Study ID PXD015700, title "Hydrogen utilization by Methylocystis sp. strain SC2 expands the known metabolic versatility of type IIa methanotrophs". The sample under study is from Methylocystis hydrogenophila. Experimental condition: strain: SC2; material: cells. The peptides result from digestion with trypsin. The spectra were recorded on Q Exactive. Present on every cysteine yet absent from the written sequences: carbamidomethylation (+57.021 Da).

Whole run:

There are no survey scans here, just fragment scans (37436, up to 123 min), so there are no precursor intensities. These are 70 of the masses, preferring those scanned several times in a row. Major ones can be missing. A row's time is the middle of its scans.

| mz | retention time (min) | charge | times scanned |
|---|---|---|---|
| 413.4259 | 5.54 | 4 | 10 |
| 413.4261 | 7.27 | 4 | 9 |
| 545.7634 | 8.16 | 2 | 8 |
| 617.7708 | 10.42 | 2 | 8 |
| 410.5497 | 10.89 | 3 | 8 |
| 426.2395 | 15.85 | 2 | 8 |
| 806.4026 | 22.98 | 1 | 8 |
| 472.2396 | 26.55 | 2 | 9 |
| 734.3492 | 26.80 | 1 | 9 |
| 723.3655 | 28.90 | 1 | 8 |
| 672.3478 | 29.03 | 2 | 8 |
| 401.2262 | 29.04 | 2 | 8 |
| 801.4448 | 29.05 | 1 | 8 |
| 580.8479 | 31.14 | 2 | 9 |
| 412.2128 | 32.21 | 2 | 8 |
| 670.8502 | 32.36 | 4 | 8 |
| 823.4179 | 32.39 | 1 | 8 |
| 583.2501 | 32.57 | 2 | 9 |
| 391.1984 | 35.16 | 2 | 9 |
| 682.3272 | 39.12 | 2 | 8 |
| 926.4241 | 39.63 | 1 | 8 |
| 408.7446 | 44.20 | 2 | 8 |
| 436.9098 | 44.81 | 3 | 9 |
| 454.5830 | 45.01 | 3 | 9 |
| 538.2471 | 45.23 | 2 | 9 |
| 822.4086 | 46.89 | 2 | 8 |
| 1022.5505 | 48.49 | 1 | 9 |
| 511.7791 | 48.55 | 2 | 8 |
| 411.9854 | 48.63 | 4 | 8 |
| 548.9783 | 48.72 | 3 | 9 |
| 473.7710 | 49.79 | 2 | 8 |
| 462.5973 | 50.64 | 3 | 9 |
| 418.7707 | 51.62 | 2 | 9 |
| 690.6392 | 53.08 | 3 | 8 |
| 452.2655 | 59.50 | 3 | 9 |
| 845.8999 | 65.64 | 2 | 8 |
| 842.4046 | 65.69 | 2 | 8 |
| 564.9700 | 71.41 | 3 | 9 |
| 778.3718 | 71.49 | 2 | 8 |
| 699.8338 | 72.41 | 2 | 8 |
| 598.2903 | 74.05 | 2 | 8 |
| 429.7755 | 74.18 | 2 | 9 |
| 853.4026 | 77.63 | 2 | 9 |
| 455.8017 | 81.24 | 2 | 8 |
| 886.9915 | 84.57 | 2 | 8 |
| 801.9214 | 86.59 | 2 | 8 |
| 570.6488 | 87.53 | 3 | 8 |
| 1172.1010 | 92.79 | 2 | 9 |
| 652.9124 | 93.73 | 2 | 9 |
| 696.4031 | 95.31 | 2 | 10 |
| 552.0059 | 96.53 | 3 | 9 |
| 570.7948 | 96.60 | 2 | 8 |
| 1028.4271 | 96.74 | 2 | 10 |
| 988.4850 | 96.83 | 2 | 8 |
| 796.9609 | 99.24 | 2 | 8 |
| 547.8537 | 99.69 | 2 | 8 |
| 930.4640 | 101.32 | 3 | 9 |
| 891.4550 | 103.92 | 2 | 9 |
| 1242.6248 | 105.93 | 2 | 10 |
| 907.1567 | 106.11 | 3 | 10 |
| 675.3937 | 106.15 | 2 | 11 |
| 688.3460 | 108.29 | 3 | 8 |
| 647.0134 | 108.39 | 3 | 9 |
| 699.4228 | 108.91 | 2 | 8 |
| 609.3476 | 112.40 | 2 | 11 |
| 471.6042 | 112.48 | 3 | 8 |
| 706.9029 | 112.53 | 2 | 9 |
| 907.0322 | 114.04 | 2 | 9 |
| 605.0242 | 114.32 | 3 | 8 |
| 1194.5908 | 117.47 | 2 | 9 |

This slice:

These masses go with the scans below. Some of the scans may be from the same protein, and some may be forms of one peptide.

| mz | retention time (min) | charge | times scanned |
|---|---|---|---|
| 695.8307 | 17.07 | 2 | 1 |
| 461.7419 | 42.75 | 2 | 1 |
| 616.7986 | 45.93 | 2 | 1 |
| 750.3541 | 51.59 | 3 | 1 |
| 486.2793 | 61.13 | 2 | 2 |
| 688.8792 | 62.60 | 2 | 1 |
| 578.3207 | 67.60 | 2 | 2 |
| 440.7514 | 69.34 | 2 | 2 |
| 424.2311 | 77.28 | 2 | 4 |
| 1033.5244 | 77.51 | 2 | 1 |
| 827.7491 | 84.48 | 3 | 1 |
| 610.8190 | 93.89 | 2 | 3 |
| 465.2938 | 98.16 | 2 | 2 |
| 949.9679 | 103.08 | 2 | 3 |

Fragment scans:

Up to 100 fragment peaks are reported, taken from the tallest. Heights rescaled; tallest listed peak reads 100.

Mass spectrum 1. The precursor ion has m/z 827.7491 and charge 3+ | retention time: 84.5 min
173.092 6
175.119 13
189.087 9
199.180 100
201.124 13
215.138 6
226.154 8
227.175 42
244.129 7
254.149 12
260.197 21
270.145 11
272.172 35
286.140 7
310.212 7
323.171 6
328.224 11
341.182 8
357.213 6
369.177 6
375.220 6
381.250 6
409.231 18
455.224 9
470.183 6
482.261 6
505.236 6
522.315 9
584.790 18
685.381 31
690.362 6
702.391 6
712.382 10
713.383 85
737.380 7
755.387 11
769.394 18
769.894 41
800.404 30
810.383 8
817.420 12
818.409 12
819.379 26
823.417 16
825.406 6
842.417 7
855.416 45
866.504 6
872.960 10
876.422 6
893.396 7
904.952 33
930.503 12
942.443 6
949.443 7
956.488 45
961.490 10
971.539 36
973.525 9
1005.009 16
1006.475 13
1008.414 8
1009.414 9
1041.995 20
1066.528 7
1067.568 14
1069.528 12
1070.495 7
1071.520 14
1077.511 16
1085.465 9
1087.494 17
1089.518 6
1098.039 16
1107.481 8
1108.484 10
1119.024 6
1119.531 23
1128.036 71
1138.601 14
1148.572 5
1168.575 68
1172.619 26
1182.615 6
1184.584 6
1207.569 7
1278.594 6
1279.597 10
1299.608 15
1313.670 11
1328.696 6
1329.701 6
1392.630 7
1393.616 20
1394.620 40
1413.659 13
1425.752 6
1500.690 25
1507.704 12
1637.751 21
Proposed sequence: LITAANFIHSNMPDGVDYLHPR [very strong, 99%]
Source protein: Cystathionine gamma-synthase (EHO51_05795, A0A3G8M2T0, Methylocystis rosea)
Peak assignments: 173.092 (int. TA), 175.119 (y1), 199.180 (a2), 215.138 (int. IT), 227.175 (b2), 244.129 (int. TAA), 272.172 (y2), 310.212 (b3-H2O), 328.224 (b3), 357.213 (int. ITAA), 369.177 (int. PDGV), 381.250 (b4-H2O), 409.231 (y3), 470.183 (int. HSNM), 522.315 (y4), 584.790 (y10^2), 685.381 (y5), 800.404 (y6), 819.379 (y14^2), 956.488 (y8), 1006.475 (y17^2), 1041.995 (y18^2), 1071.520 (y9), 1077.511 (y19^2), 1119.024 (y20-H2O^2), 1119.531 (y20-NH3^2), 1128.036 (y20^2), 1168.575 (y10), 1184.584 (y21^2), 1299.608 (y11), 1313.670 (b12), 1413.659 (y12), 1500.690 (y13), 1637.751 (y14)
Looks chimeric with: TSVGESLVGDGNEVAHIDLIM[Oxidation]GPR [z=3] - 189.087 (b2), 817.420 (y7), 930.503 (y8), 1067.568 (y9), 1138.601 (y10)

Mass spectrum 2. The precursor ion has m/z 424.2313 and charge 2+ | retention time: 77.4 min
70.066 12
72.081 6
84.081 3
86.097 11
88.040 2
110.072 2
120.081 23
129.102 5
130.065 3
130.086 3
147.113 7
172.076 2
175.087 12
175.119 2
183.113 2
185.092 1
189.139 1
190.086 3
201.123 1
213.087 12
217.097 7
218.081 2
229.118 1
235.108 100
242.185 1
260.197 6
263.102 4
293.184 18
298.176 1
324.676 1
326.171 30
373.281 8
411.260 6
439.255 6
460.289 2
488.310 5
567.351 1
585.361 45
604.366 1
Proposed sequence: DFPDLLK [strong, 90%]
Source protein: Cystathionine gamma-synthase (EHO51_05795, A0A3G8M2T0, Methylocystis rosea)
Peak assignments: 70.066 (P immonium), 84.081 (K-NH3 immonium), 86.097 (L/I immonium), 88.040 (a1), 120.081 (F immonium), 129.102 (y1-H2O), 130.086 (y1-NH3), 147.113 (y1), 185.092 (int. PD-CO), 201.123 (int. DL-CO), 213.087 (int. PD), 229.118 (int. DL), 235.108 (a2), 242.185 (y2-H2O), 260.197 (y2), 263.102 (b2), 293.184 (y5^2), 326.171 (int. PDL), 373.281 (y3), 439.255 (int. PDLL), 488.310 (y4), 567.351 (y5-H2O), 585.361 (y5)

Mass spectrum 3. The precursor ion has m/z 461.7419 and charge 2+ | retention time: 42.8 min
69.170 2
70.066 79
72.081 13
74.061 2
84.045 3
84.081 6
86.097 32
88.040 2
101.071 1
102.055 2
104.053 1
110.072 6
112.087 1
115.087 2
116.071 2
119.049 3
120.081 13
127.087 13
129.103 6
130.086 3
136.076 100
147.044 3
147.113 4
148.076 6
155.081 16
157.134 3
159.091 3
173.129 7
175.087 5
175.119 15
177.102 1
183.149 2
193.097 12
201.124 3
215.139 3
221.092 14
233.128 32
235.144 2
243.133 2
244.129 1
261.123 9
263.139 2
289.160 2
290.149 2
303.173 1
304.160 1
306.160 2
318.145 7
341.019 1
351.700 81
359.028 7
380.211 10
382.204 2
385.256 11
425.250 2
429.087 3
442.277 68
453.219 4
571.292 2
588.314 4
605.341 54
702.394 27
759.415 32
Proposed sequence: YGPYGPIR [very strong, 99%]
Source protein: Cystathionine gamma-synthase (EHO51_05795, A0A3G8M2T0, Methylocystis rosea)
Peak assignments: 70.066 (P immonium), 86.097 (L/I immonium), 112.087 (R-NH3 immonium), 127.087 (int. GP-CO), 136.076 (Y immonium), 155.081 (int. GP), 175.119 (y1), 193.097 (a2), 221.092 (b2), 233.128 (int. PY-CO), 261.123 (int. PY), 290.149 (a3), 303.173 (y5^2), 318.145 (b3), 351.700 (y6^2), 380.211 (y7^2), 385.256 (y3), 425.250 (y4-NH3), 442.277 (y4), 588.314 (y5-NH3), 605.341 (y5), 702.394 (y6), 759.415 (y7)

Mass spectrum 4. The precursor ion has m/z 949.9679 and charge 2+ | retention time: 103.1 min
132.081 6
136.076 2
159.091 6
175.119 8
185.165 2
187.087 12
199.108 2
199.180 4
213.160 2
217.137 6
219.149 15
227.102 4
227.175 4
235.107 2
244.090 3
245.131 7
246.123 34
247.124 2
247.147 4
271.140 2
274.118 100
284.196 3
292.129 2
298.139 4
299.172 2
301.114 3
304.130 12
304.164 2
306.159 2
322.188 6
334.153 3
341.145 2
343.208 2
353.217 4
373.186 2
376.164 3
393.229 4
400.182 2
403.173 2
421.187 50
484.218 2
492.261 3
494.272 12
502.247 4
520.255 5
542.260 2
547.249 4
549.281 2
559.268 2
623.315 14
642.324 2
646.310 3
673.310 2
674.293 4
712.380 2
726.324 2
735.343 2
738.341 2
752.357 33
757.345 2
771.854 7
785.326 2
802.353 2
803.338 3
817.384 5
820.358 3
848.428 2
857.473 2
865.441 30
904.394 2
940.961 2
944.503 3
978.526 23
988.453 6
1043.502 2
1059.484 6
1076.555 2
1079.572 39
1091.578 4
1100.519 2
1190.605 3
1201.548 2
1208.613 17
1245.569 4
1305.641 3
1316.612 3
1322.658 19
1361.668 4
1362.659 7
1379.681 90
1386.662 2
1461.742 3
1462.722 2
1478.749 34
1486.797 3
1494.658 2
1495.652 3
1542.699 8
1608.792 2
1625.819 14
Proposed sequence: no confident match

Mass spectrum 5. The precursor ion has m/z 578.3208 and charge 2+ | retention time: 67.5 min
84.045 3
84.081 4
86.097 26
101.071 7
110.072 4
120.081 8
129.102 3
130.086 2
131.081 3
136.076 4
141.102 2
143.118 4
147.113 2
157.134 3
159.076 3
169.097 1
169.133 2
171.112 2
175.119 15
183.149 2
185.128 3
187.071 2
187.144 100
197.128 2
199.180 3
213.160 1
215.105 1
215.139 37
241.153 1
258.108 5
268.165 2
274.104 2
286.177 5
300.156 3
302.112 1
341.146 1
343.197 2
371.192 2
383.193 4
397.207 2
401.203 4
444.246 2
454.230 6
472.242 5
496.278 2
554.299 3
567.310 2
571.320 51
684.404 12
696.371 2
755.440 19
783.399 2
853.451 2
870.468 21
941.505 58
Proposed sequence: TLADALPLADR [very strong, 99%]
Source protein: Histidinol dehydrogenase (hisD, A0ABX6ELJ6, Methylocystis rosea)
Peak assignments: 86.097 (L/I immonium), 157.134 (int. LA-CO), 159.076 (int. AD-CO), 175.119 (y1), 185.128 (int. LA), 187.071 (int. AD), 187.144 (a2), 197.128 (b2-H2O), 215.139 (b2), 258.108 (int. ADA), 268.165 (b3-H2O), 286.177 (b3), 300.156 (int. LAD), 371.192 (int. LADA), 383.193 (b4-H2O), 397.207 (int. DALP), 401.203 (b4), 444.246 (a5), 454.230 (b5-H2O), 472.242 (b5), 554.299 (y5-NH3), 567.310 (b6-H2O), 571.320 (y5), 684.404 (y6), 755.440 (y7), 870.468 (y8), 941.505 (y9)

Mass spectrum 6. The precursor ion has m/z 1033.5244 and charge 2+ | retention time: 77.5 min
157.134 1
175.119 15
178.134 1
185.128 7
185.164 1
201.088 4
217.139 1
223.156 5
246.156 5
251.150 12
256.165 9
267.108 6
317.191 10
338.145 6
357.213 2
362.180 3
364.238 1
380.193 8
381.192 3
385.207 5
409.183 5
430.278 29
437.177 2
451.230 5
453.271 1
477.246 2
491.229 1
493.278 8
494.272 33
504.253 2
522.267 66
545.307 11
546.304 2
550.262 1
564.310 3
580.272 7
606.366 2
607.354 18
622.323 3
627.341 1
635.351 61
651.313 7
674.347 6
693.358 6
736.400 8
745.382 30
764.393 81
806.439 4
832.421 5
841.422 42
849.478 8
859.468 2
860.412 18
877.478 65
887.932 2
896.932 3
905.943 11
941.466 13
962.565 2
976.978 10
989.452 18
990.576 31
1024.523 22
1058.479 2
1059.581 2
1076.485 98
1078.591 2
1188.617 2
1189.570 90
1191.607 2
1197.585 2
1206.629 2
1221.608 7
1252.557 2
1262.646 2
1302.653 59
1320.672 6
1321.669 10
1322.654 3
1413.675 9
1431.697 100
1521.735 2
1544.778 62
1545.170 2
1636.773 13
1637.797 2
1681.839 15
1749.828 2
Proposed sequence: IAAEHLEIISEDAEDLAAR [very strong, 99%]
Source protein: Histidinol dehydrogenase (hisD, A0ABX6ELJ6, Methylocystis rosea)
Peak assignments: 157.134 (a2), 175.119 (y1), 185.128 (b2), 201.088 (int. AE), 223.156 (int. HL-CO), 246.156 (y2), 251.150 (int. HL), 256.165 (b3), 267.108 (int. EH), 317.191 (y3), 338.145 (int. AEH), 357.213 (a4), 362.180 (int. EHL-H2O), 380.193 (int. EHL), 385.207 (b4), 409.183 (int. AAEH), 430.278 (y4), 451.230 (int. AEHL), 493.278 (int. HLEI), 494.272 (a5), 504.253 (b5-H2O), 522.267 (b5), 545.307 (y5), 607.354 (a6), 635.351 (b6), 674.347 (y6), 736.400 (a7), 745.382 (y7), 764.393 (b7), 832.421 (y15-H2O^2), 841.422 (y15^2), 849.478 (a8), 859.468 (b8-H2O), 860.412 (y8), 877.478 (b8), 896.932 (y16-H2O^2), 905.943 (y16^2), 941.466 (y17^2), 976.978 (y18^2), 989.452 (y9), 1024.523 (prec-H2O^2), 1058.479 (y10-H2O), 1059.581 (b10-H2O), 1076.485 (y10), 1188.617 (b11-H2O), 1189.570 (y11), 1206.629 (b11), 1302.653 (y12), 1321.669 (b12), 1413.675 (y13-H2O), 1431.697 (y13), 1521.735 (b14), 1544.778 (y14), 1636.773 (b15), 1681.839 (y15)

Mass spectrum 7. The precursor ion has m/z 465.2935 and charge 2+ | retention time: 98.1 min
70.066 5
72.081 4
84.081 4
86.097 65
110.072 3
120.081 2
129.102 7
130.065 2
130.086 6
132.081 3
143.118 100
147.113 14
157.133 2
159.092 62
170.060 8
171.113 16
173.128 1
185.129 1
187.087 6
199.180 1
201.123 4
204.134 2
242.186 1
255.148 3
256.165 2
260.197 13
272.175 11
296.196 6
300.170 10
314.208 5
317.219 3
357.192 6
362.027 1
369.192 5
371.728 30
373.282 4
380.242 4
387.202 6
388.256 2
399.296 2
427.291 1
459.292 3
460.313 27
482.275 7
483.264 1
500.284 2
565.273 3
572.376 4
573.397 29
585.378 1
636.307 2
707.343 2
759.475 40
Proposed sequence: unassigned

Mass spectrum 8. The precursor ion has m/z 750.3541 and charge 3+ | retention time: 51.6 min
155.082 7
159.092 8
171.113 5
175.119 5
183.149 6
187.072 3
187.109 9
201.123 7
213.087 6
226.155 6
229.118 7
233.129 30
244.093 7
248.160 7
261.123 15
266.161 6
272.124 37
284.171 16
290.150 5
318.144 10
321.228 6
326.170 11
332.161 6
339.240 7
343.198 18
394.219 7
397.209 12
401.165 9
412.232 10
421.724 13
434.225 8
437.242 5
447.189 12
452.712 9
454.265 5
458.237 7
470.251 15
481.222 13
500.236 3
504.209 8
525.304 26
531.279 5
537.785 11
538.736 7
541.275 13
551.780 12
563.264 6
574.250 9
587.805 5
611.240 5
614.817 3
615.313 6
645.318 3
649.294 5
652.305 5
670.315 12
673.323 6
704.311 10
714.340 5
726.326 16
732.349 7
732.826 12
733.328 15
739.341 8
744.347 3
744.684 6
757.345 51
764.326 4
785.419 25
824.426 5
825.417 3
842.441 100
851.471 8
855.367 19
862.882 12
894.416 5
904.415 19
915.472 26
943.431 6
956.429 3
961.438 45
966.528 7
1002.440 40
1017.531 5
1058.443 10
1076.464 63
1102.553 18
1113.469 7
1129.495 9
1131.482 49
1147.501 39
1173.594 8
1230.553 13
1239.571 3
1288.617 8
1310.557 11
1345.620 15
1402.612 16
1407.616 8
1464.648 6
Proposed sequence: KPIDAPYGPYADGFSEEQHK [very strong, 99%]
Source protein: Cystathionine gamma-synthase (EHO51_05795, A0A3G8M2T0, Methylocystis rosea)
Peak assignments: 155.082 (int. GP), 187.072 (int. DA), 201.123 (int. ID-CO), 226.155 (b2), 229.118 (int. ID), 233.129 (int. PY-CO), 244.093 (int. ADG), 261.123 (int. PY), 266.161 (y2-H2O), 284.171 (y2), 318.144 (int. PYG), 321.228 (b3-H2O), 326.170 (int. PID), 332.161 (int. APY), 339.240 (b3), 394.219 (y3-H2O), 397.209 (int. PIDA), 412.232 (y3), 421.724 (b8^2), 437.242 (b4-NH3), 447.189 (int. DAPY), 452.712 (y7^2), 454.265 (b4), 470.251 (b9^2), 481.222 (y8^2), 504.209 (int. PYADG), 525.304 (b5), 538.736 (y9^2), 541.275 (y4), 551.780 (b10^2), 574.250 (y10^2), 649.294 (int. PYGPYA), 652.305 (y5-H2O), 670.315 (y5), 673.323 (b13^2), 704.311 (y12^2), 732.826 (y13^2), 733.328 (y13^2 13C), 739.341 (y6-H2O), 744.347 (prec-H2O^3), 744.684 (prec-NH3^3), 757.345 (y6), 785.419 (b7), 824.426 (b8-H2O), 825.417 (b8-NH3), 842.441 (b8), 862.882 (y15^2), 904.415 (y7), 943.431 (y8-H2O), 961.438 (y8), 1058.443 (y9-H2O), 1076.464 (y9), 1102.553 (b10), 1129.495 (y10-H2O), 1147.501 (y10), 1173.594 (b11), 1288.617 (b12), 1310.557 (y11), 1407.616 (y12), 1464.648 (y13)

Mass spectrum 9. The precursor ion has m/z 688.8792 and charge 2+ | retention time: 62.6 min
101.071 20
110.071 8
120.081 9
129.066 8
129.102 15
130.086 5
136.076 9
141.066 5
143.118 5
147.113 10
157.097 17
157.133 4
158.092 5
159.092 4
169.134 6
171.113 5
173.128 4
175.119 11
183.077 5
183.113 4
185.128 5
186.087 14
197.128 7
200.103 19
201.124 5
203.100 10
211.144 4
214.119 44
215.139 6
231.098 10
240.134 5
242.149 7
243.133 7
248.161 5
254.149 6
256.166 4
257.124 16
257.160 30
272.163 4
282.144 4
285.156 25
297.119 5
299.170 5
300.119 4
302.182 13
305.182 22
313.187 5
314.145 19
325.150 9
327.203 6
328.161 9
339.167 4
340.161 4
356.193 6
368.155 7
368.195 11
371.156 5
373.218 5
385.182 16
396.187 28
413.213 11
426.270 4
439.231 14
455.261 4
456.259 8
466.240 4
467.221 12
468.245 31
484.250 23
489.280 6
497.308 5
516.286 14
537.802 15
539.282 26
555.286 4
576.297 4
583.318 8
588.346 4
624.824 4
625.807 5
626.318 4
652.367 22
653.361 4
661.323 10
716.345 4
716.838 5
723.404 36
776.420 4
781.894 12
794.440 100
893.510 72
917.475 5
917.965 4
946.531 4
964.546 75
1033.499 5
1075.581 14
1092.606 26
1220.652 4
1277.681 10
Proposed sequence: VGGAQAVAALAYGTK [very strong, 99%]
Source protein: Histidinol dehydrogenase (hisD, A0ABX6ELJ6, Methylocystis rosea)
Peak assignments: 101.071 (Q immonium), 129.066 (int. GA), 129.102 (a2), 130.086 (y1-NH3), 136.076 (Y immonium), 143.118 (int. AV-CO), 147.113 (y1), 157.097 (b2), 157.133 (int. AL-CO), 171.113 (int. AV), 185.128 (int. AL), 186.087 (int. GGA), 200.103 (int. AQ), 214.119 (b3), 242.149 (int. AVA), 248.161 (y2), 256.166 (int. AAL), 257.124 (int. GAQ), 257.160 (a4), 285.156 (b4), 299.170 (int. QAV), 305.182 (y3), 313.187 (int. AVAA), 314.145 (int. GGAQ), 327.203 (int. AALA), 328.161 (int. GAQA), 396.187 (b5-NH3), 413.213 (b5), 456.259 (a6), 466.240 (b6-H2O), 467.221 (b6-NH3), 468.245 (y4), 484.250 (b6), 537.802 (y11-H2O^2), 539.282 (y5), 583.318 (b7), 652.367 (y6), 723.404 (y7), 794.440 (y8), 893.510 (y9), 946.531 (y10-H2O), 964.546 (y10), 1075.581 (y11-NH3), 1092.606 (y11), 1220.652 (y13), 1277.681 (y14)

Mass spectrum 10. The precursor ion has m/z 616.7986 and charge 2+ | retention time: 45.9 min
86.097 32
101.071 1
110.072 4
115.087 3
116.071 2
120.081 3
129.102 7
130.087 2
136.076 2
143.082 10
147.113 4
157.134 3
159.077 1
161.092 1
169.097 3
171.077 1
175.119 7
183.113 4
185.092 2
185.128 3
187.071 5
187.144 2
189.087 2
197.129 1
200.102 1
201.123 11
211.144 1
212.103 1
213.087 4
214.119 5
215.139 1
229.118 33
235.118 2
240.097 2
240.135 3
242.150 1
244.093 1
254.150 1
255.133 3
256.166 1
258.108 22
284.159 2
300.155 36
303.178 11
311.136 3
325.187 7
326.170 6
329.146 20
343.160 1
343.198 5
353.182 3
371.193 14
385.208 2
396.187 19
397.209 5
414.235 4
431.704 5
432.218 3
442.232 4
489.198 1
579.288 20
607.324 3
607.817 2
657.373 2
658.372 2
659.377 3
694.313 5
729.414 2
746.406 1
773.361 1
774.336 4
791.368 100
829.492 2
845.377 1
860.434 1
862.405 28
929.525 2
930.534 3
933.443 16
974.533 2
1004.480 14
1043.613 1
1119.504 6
Proposed sequence: LDAAAPDFEQR [very strong, 99%]
Source protein: Histidinol dehydrogenase (hisD, A0ABX6ELJ6, Methylocystis rosea)
Peak assignments: 86.097 (L/I immonium), 101.071 (Q immonium), 115.087 (int. AA-CO), 120.081 (F immonium), 143.082 (int. AA), 159.077 (int. DA-CO), 169.097 (int. AP), 175.119 (y1), 185.092 (int. PD-CO), 187.071 (int. DA), 201.123 (a2), 213.087 (int. PD), 214.119 (int. AAA), 229.118 (b2), 240.097 (int. EQ-H2O), 240.135 (int. AAP), 258.108 (int. EQ), 300.155 (b3), 303.178 (y2), 329.146 (int. DAAA), 343.198 (a4), 353.182 (b4-H2O), 371.193 (b4), 396.187 (y6^2), 414.235 (a5), 431.704 (y7^2), 432.218 (y3), 442.232 (b5), 489.198 (int. PDFE), 579.288 (y4), 694.313 (y5), 773.361 (y6-H2O), 774.336 (y6-NH3), 791.368 (y6), 845.377 (y7-NH3), 862.405 (y7), 933.443 (y8), 1004.480 (y9), 1119.504 (y10)

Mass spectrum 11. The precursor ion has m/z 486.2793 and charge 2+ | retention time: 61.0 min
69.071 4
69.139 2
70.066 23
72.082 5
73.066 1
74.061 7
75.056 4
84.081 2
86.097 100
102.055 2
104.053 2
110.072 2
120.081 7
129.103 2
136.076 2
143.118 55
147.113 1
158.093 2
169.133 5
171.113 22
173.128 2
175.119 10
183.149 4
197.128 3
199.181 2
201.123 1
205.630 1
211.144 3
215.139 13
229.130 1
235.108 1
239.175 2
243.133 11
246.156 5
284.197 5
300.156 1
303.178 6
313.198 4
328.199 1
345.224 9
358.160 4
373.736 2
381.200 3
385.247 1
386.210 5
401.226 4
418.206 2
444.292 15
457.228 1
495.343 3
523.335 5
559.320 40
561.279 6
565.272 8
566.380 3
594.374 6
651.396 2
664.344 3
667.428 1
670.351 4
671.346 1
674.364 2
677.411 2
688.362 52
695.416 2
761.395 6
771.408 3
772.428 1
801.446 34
Proposed sequence: GIIEDVVAR [very strong, 99%]
Source protein: Histidinol dehydrogenase (hisD, A0ABX6ELJ6, Methylocystis rosea)
Peak assignments: 72.082 (V immonium), 86.097 (L/I immonium), 102.055 (E immonium), 143.118 (a2), 158.093 (y1-NH3), 171.113 (b2), 175.119 (y1), 215.139 (int. IE-CO), 229.130 (y2-NH3), 243.133 (int. IE), 246.156 (y2), 284.197 (b3), 328.199 (y3-NH3), 345.224 (y3), 358.160 (int. IED), 401.226 (y7^2), 444.292 (y4), 457.228 (int. IEDV), 559.320 (y5), 670.351 (y6-H2O), 688.362 (y6), 801.446 (y7)
Looks chimeric with: RGVPIATPVFDGAR [z=3] - 303.178 (y3), 313.198 (b3), 418.206 (y4), 523.335 (b5), 565.272 (y5), 594.374 (b6), 664.344 (y6), 695.416 (b7), 761.395 (y7)

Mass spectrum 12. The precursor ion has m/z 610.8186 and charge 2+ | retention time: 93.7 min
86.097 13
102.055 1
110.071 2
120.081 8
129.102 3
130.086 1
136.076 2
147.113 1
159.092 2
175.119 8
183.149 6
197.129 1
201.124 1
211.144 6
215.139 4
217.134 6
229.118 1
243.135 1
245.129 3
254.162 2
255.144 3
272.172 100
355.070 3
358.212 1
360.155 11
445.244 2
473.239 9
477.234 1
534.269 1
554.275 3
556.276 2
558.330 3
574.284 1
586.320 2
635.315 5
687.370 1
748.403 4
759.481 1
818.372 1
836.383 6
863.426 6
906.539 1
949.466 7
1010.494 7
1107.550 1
Proposed sequence: none found

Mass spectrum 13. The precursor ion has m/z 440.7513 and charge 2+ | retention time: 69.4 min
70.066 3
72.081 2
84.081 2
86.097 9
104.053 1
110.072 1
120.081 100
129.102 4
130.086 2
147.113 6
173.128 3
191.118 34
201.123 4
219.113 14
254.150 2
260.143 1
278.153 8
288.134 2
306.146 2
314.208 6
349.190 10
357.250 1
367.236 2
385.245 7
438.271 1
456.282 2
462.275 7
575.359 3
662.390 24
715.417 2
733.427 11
Proposed sequence: FASLLAMK [very strong, 99%]
Source protein: Histidinol dehydrogenase (hisD, A0ABX6ELJ6, Methylocystis rosea)
Peak assignments: 84.081 (K-NH3 immonium), 86.097 (L/I immonium), 104.053 (M immonium), 120.081 (F immonium), 129.102 (y1-H2O), 130.086 (y1-NH3), 147.113 (y1), 173.128 (int. SL-CO), 191.118 (a2), 201.123 (int. SL), 219.113 (b2), 260.143 (y2-H2O), 278.153 (y2), 288.134 (b3-H2O), 306.146 (b3), 314.208 (int. SLL), 349.190 (y3), 385.245 (int. ASLL), 462.275 (y4), 575.359 (y5), 662.390 (y6), 715.417 (y7-H2O), 733.427 (y7)

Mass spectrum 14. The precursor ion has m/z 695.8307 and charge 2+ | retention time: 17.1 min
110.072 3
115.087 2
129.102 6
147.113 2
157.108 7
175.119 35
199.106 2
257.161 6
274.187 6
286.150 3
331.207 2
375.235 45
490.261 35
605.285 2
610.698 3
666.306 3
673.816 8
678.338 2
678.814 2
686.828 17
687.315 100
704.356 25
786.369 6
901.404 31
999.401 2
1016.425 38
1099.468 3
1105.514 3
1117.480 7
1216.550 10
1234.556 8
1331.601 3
Proposed sequence: REASQDVDDTVR [very strong, 99%]
Source protein: Histidinol dehydrogenase (hisD, A0ABX6ELJ6, Methylocystis rosea)
Peak assignments: 157.108 (y1-H2O), 175.119 (y1), 257.161 (y2-NH3), 274.187 (y2), 286.150 (b2), 375.235 (y3), 490.261 (y4), 605.285 (y5), 686.828 (prec-H2O^2), 687.315 (b6), 704.356 (y6), 786.369 (b7), 901.404 (b8), 999.401 (b9-NH3), 1016.425 (b9), 1099.468 (b10-H2O), 1105.514 (y10), 1117.480 (b10), 1216.550 (b11), 1234.556 (y11)

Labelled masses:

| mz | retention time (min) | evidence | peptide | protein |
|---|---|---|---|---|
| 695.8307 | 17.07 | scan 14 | REASQDVDDTVR | hisD |
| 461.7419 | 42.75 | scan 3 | YGPYGPIR | Cystathionine gamma-synthase (A0A3G8M2T0) |
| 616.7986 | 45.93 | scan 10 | LDAAAPDFEQR | hisD |
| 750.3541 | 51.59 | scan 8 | KPIDAPYGPYADGFSEEQHK | Cystathionine gamma-synthase (A0A3G8M2T0) |
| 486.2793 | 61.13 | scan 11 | GIIEDVVAR | hisD |
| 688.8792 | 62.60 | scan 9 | VGGAQAVAALAYGTK | hisD |
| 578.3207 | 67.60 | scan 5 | TLADALPLADR | hisD |
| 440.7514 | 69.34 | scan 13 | FASLLAMK | hisD |
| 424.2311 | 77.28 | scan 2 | DFPDLLK | Cystathionine gamma-synthase (A0A3G8M2T0) |
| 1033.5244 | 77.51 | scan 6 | IAAEHLEIISEDAEDLAAR | hisD |
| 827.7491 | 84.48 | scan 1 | LITAANFIHSNMPDGVDYLHPR | Cystathionine gamma-synthase (A0A3G8M2T0) |
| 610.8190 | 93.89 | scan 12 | unknown | - |
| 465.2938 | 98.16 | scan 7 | unknown | - |
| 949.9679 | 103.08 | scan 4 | unknown | - |

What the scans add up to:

- Scans 1, 2, 3 and 8: 4 peptides of Cystathionine gamma-synthase (EHO51_05795, A0A3G8M2T0, Methylocystis rosea). These scans cover residues 231-252 and 279-313 of its 332 residues.
- Scans 5, 6, 9, 10, 11, 13 and 14: 7 peptides of Histidinol dehydrogenase (hisD, A0ABX6ELJ6, Methylocystis rosea). These scans cover residues 5-44, 187-201 and 313-342 of its 433 residues.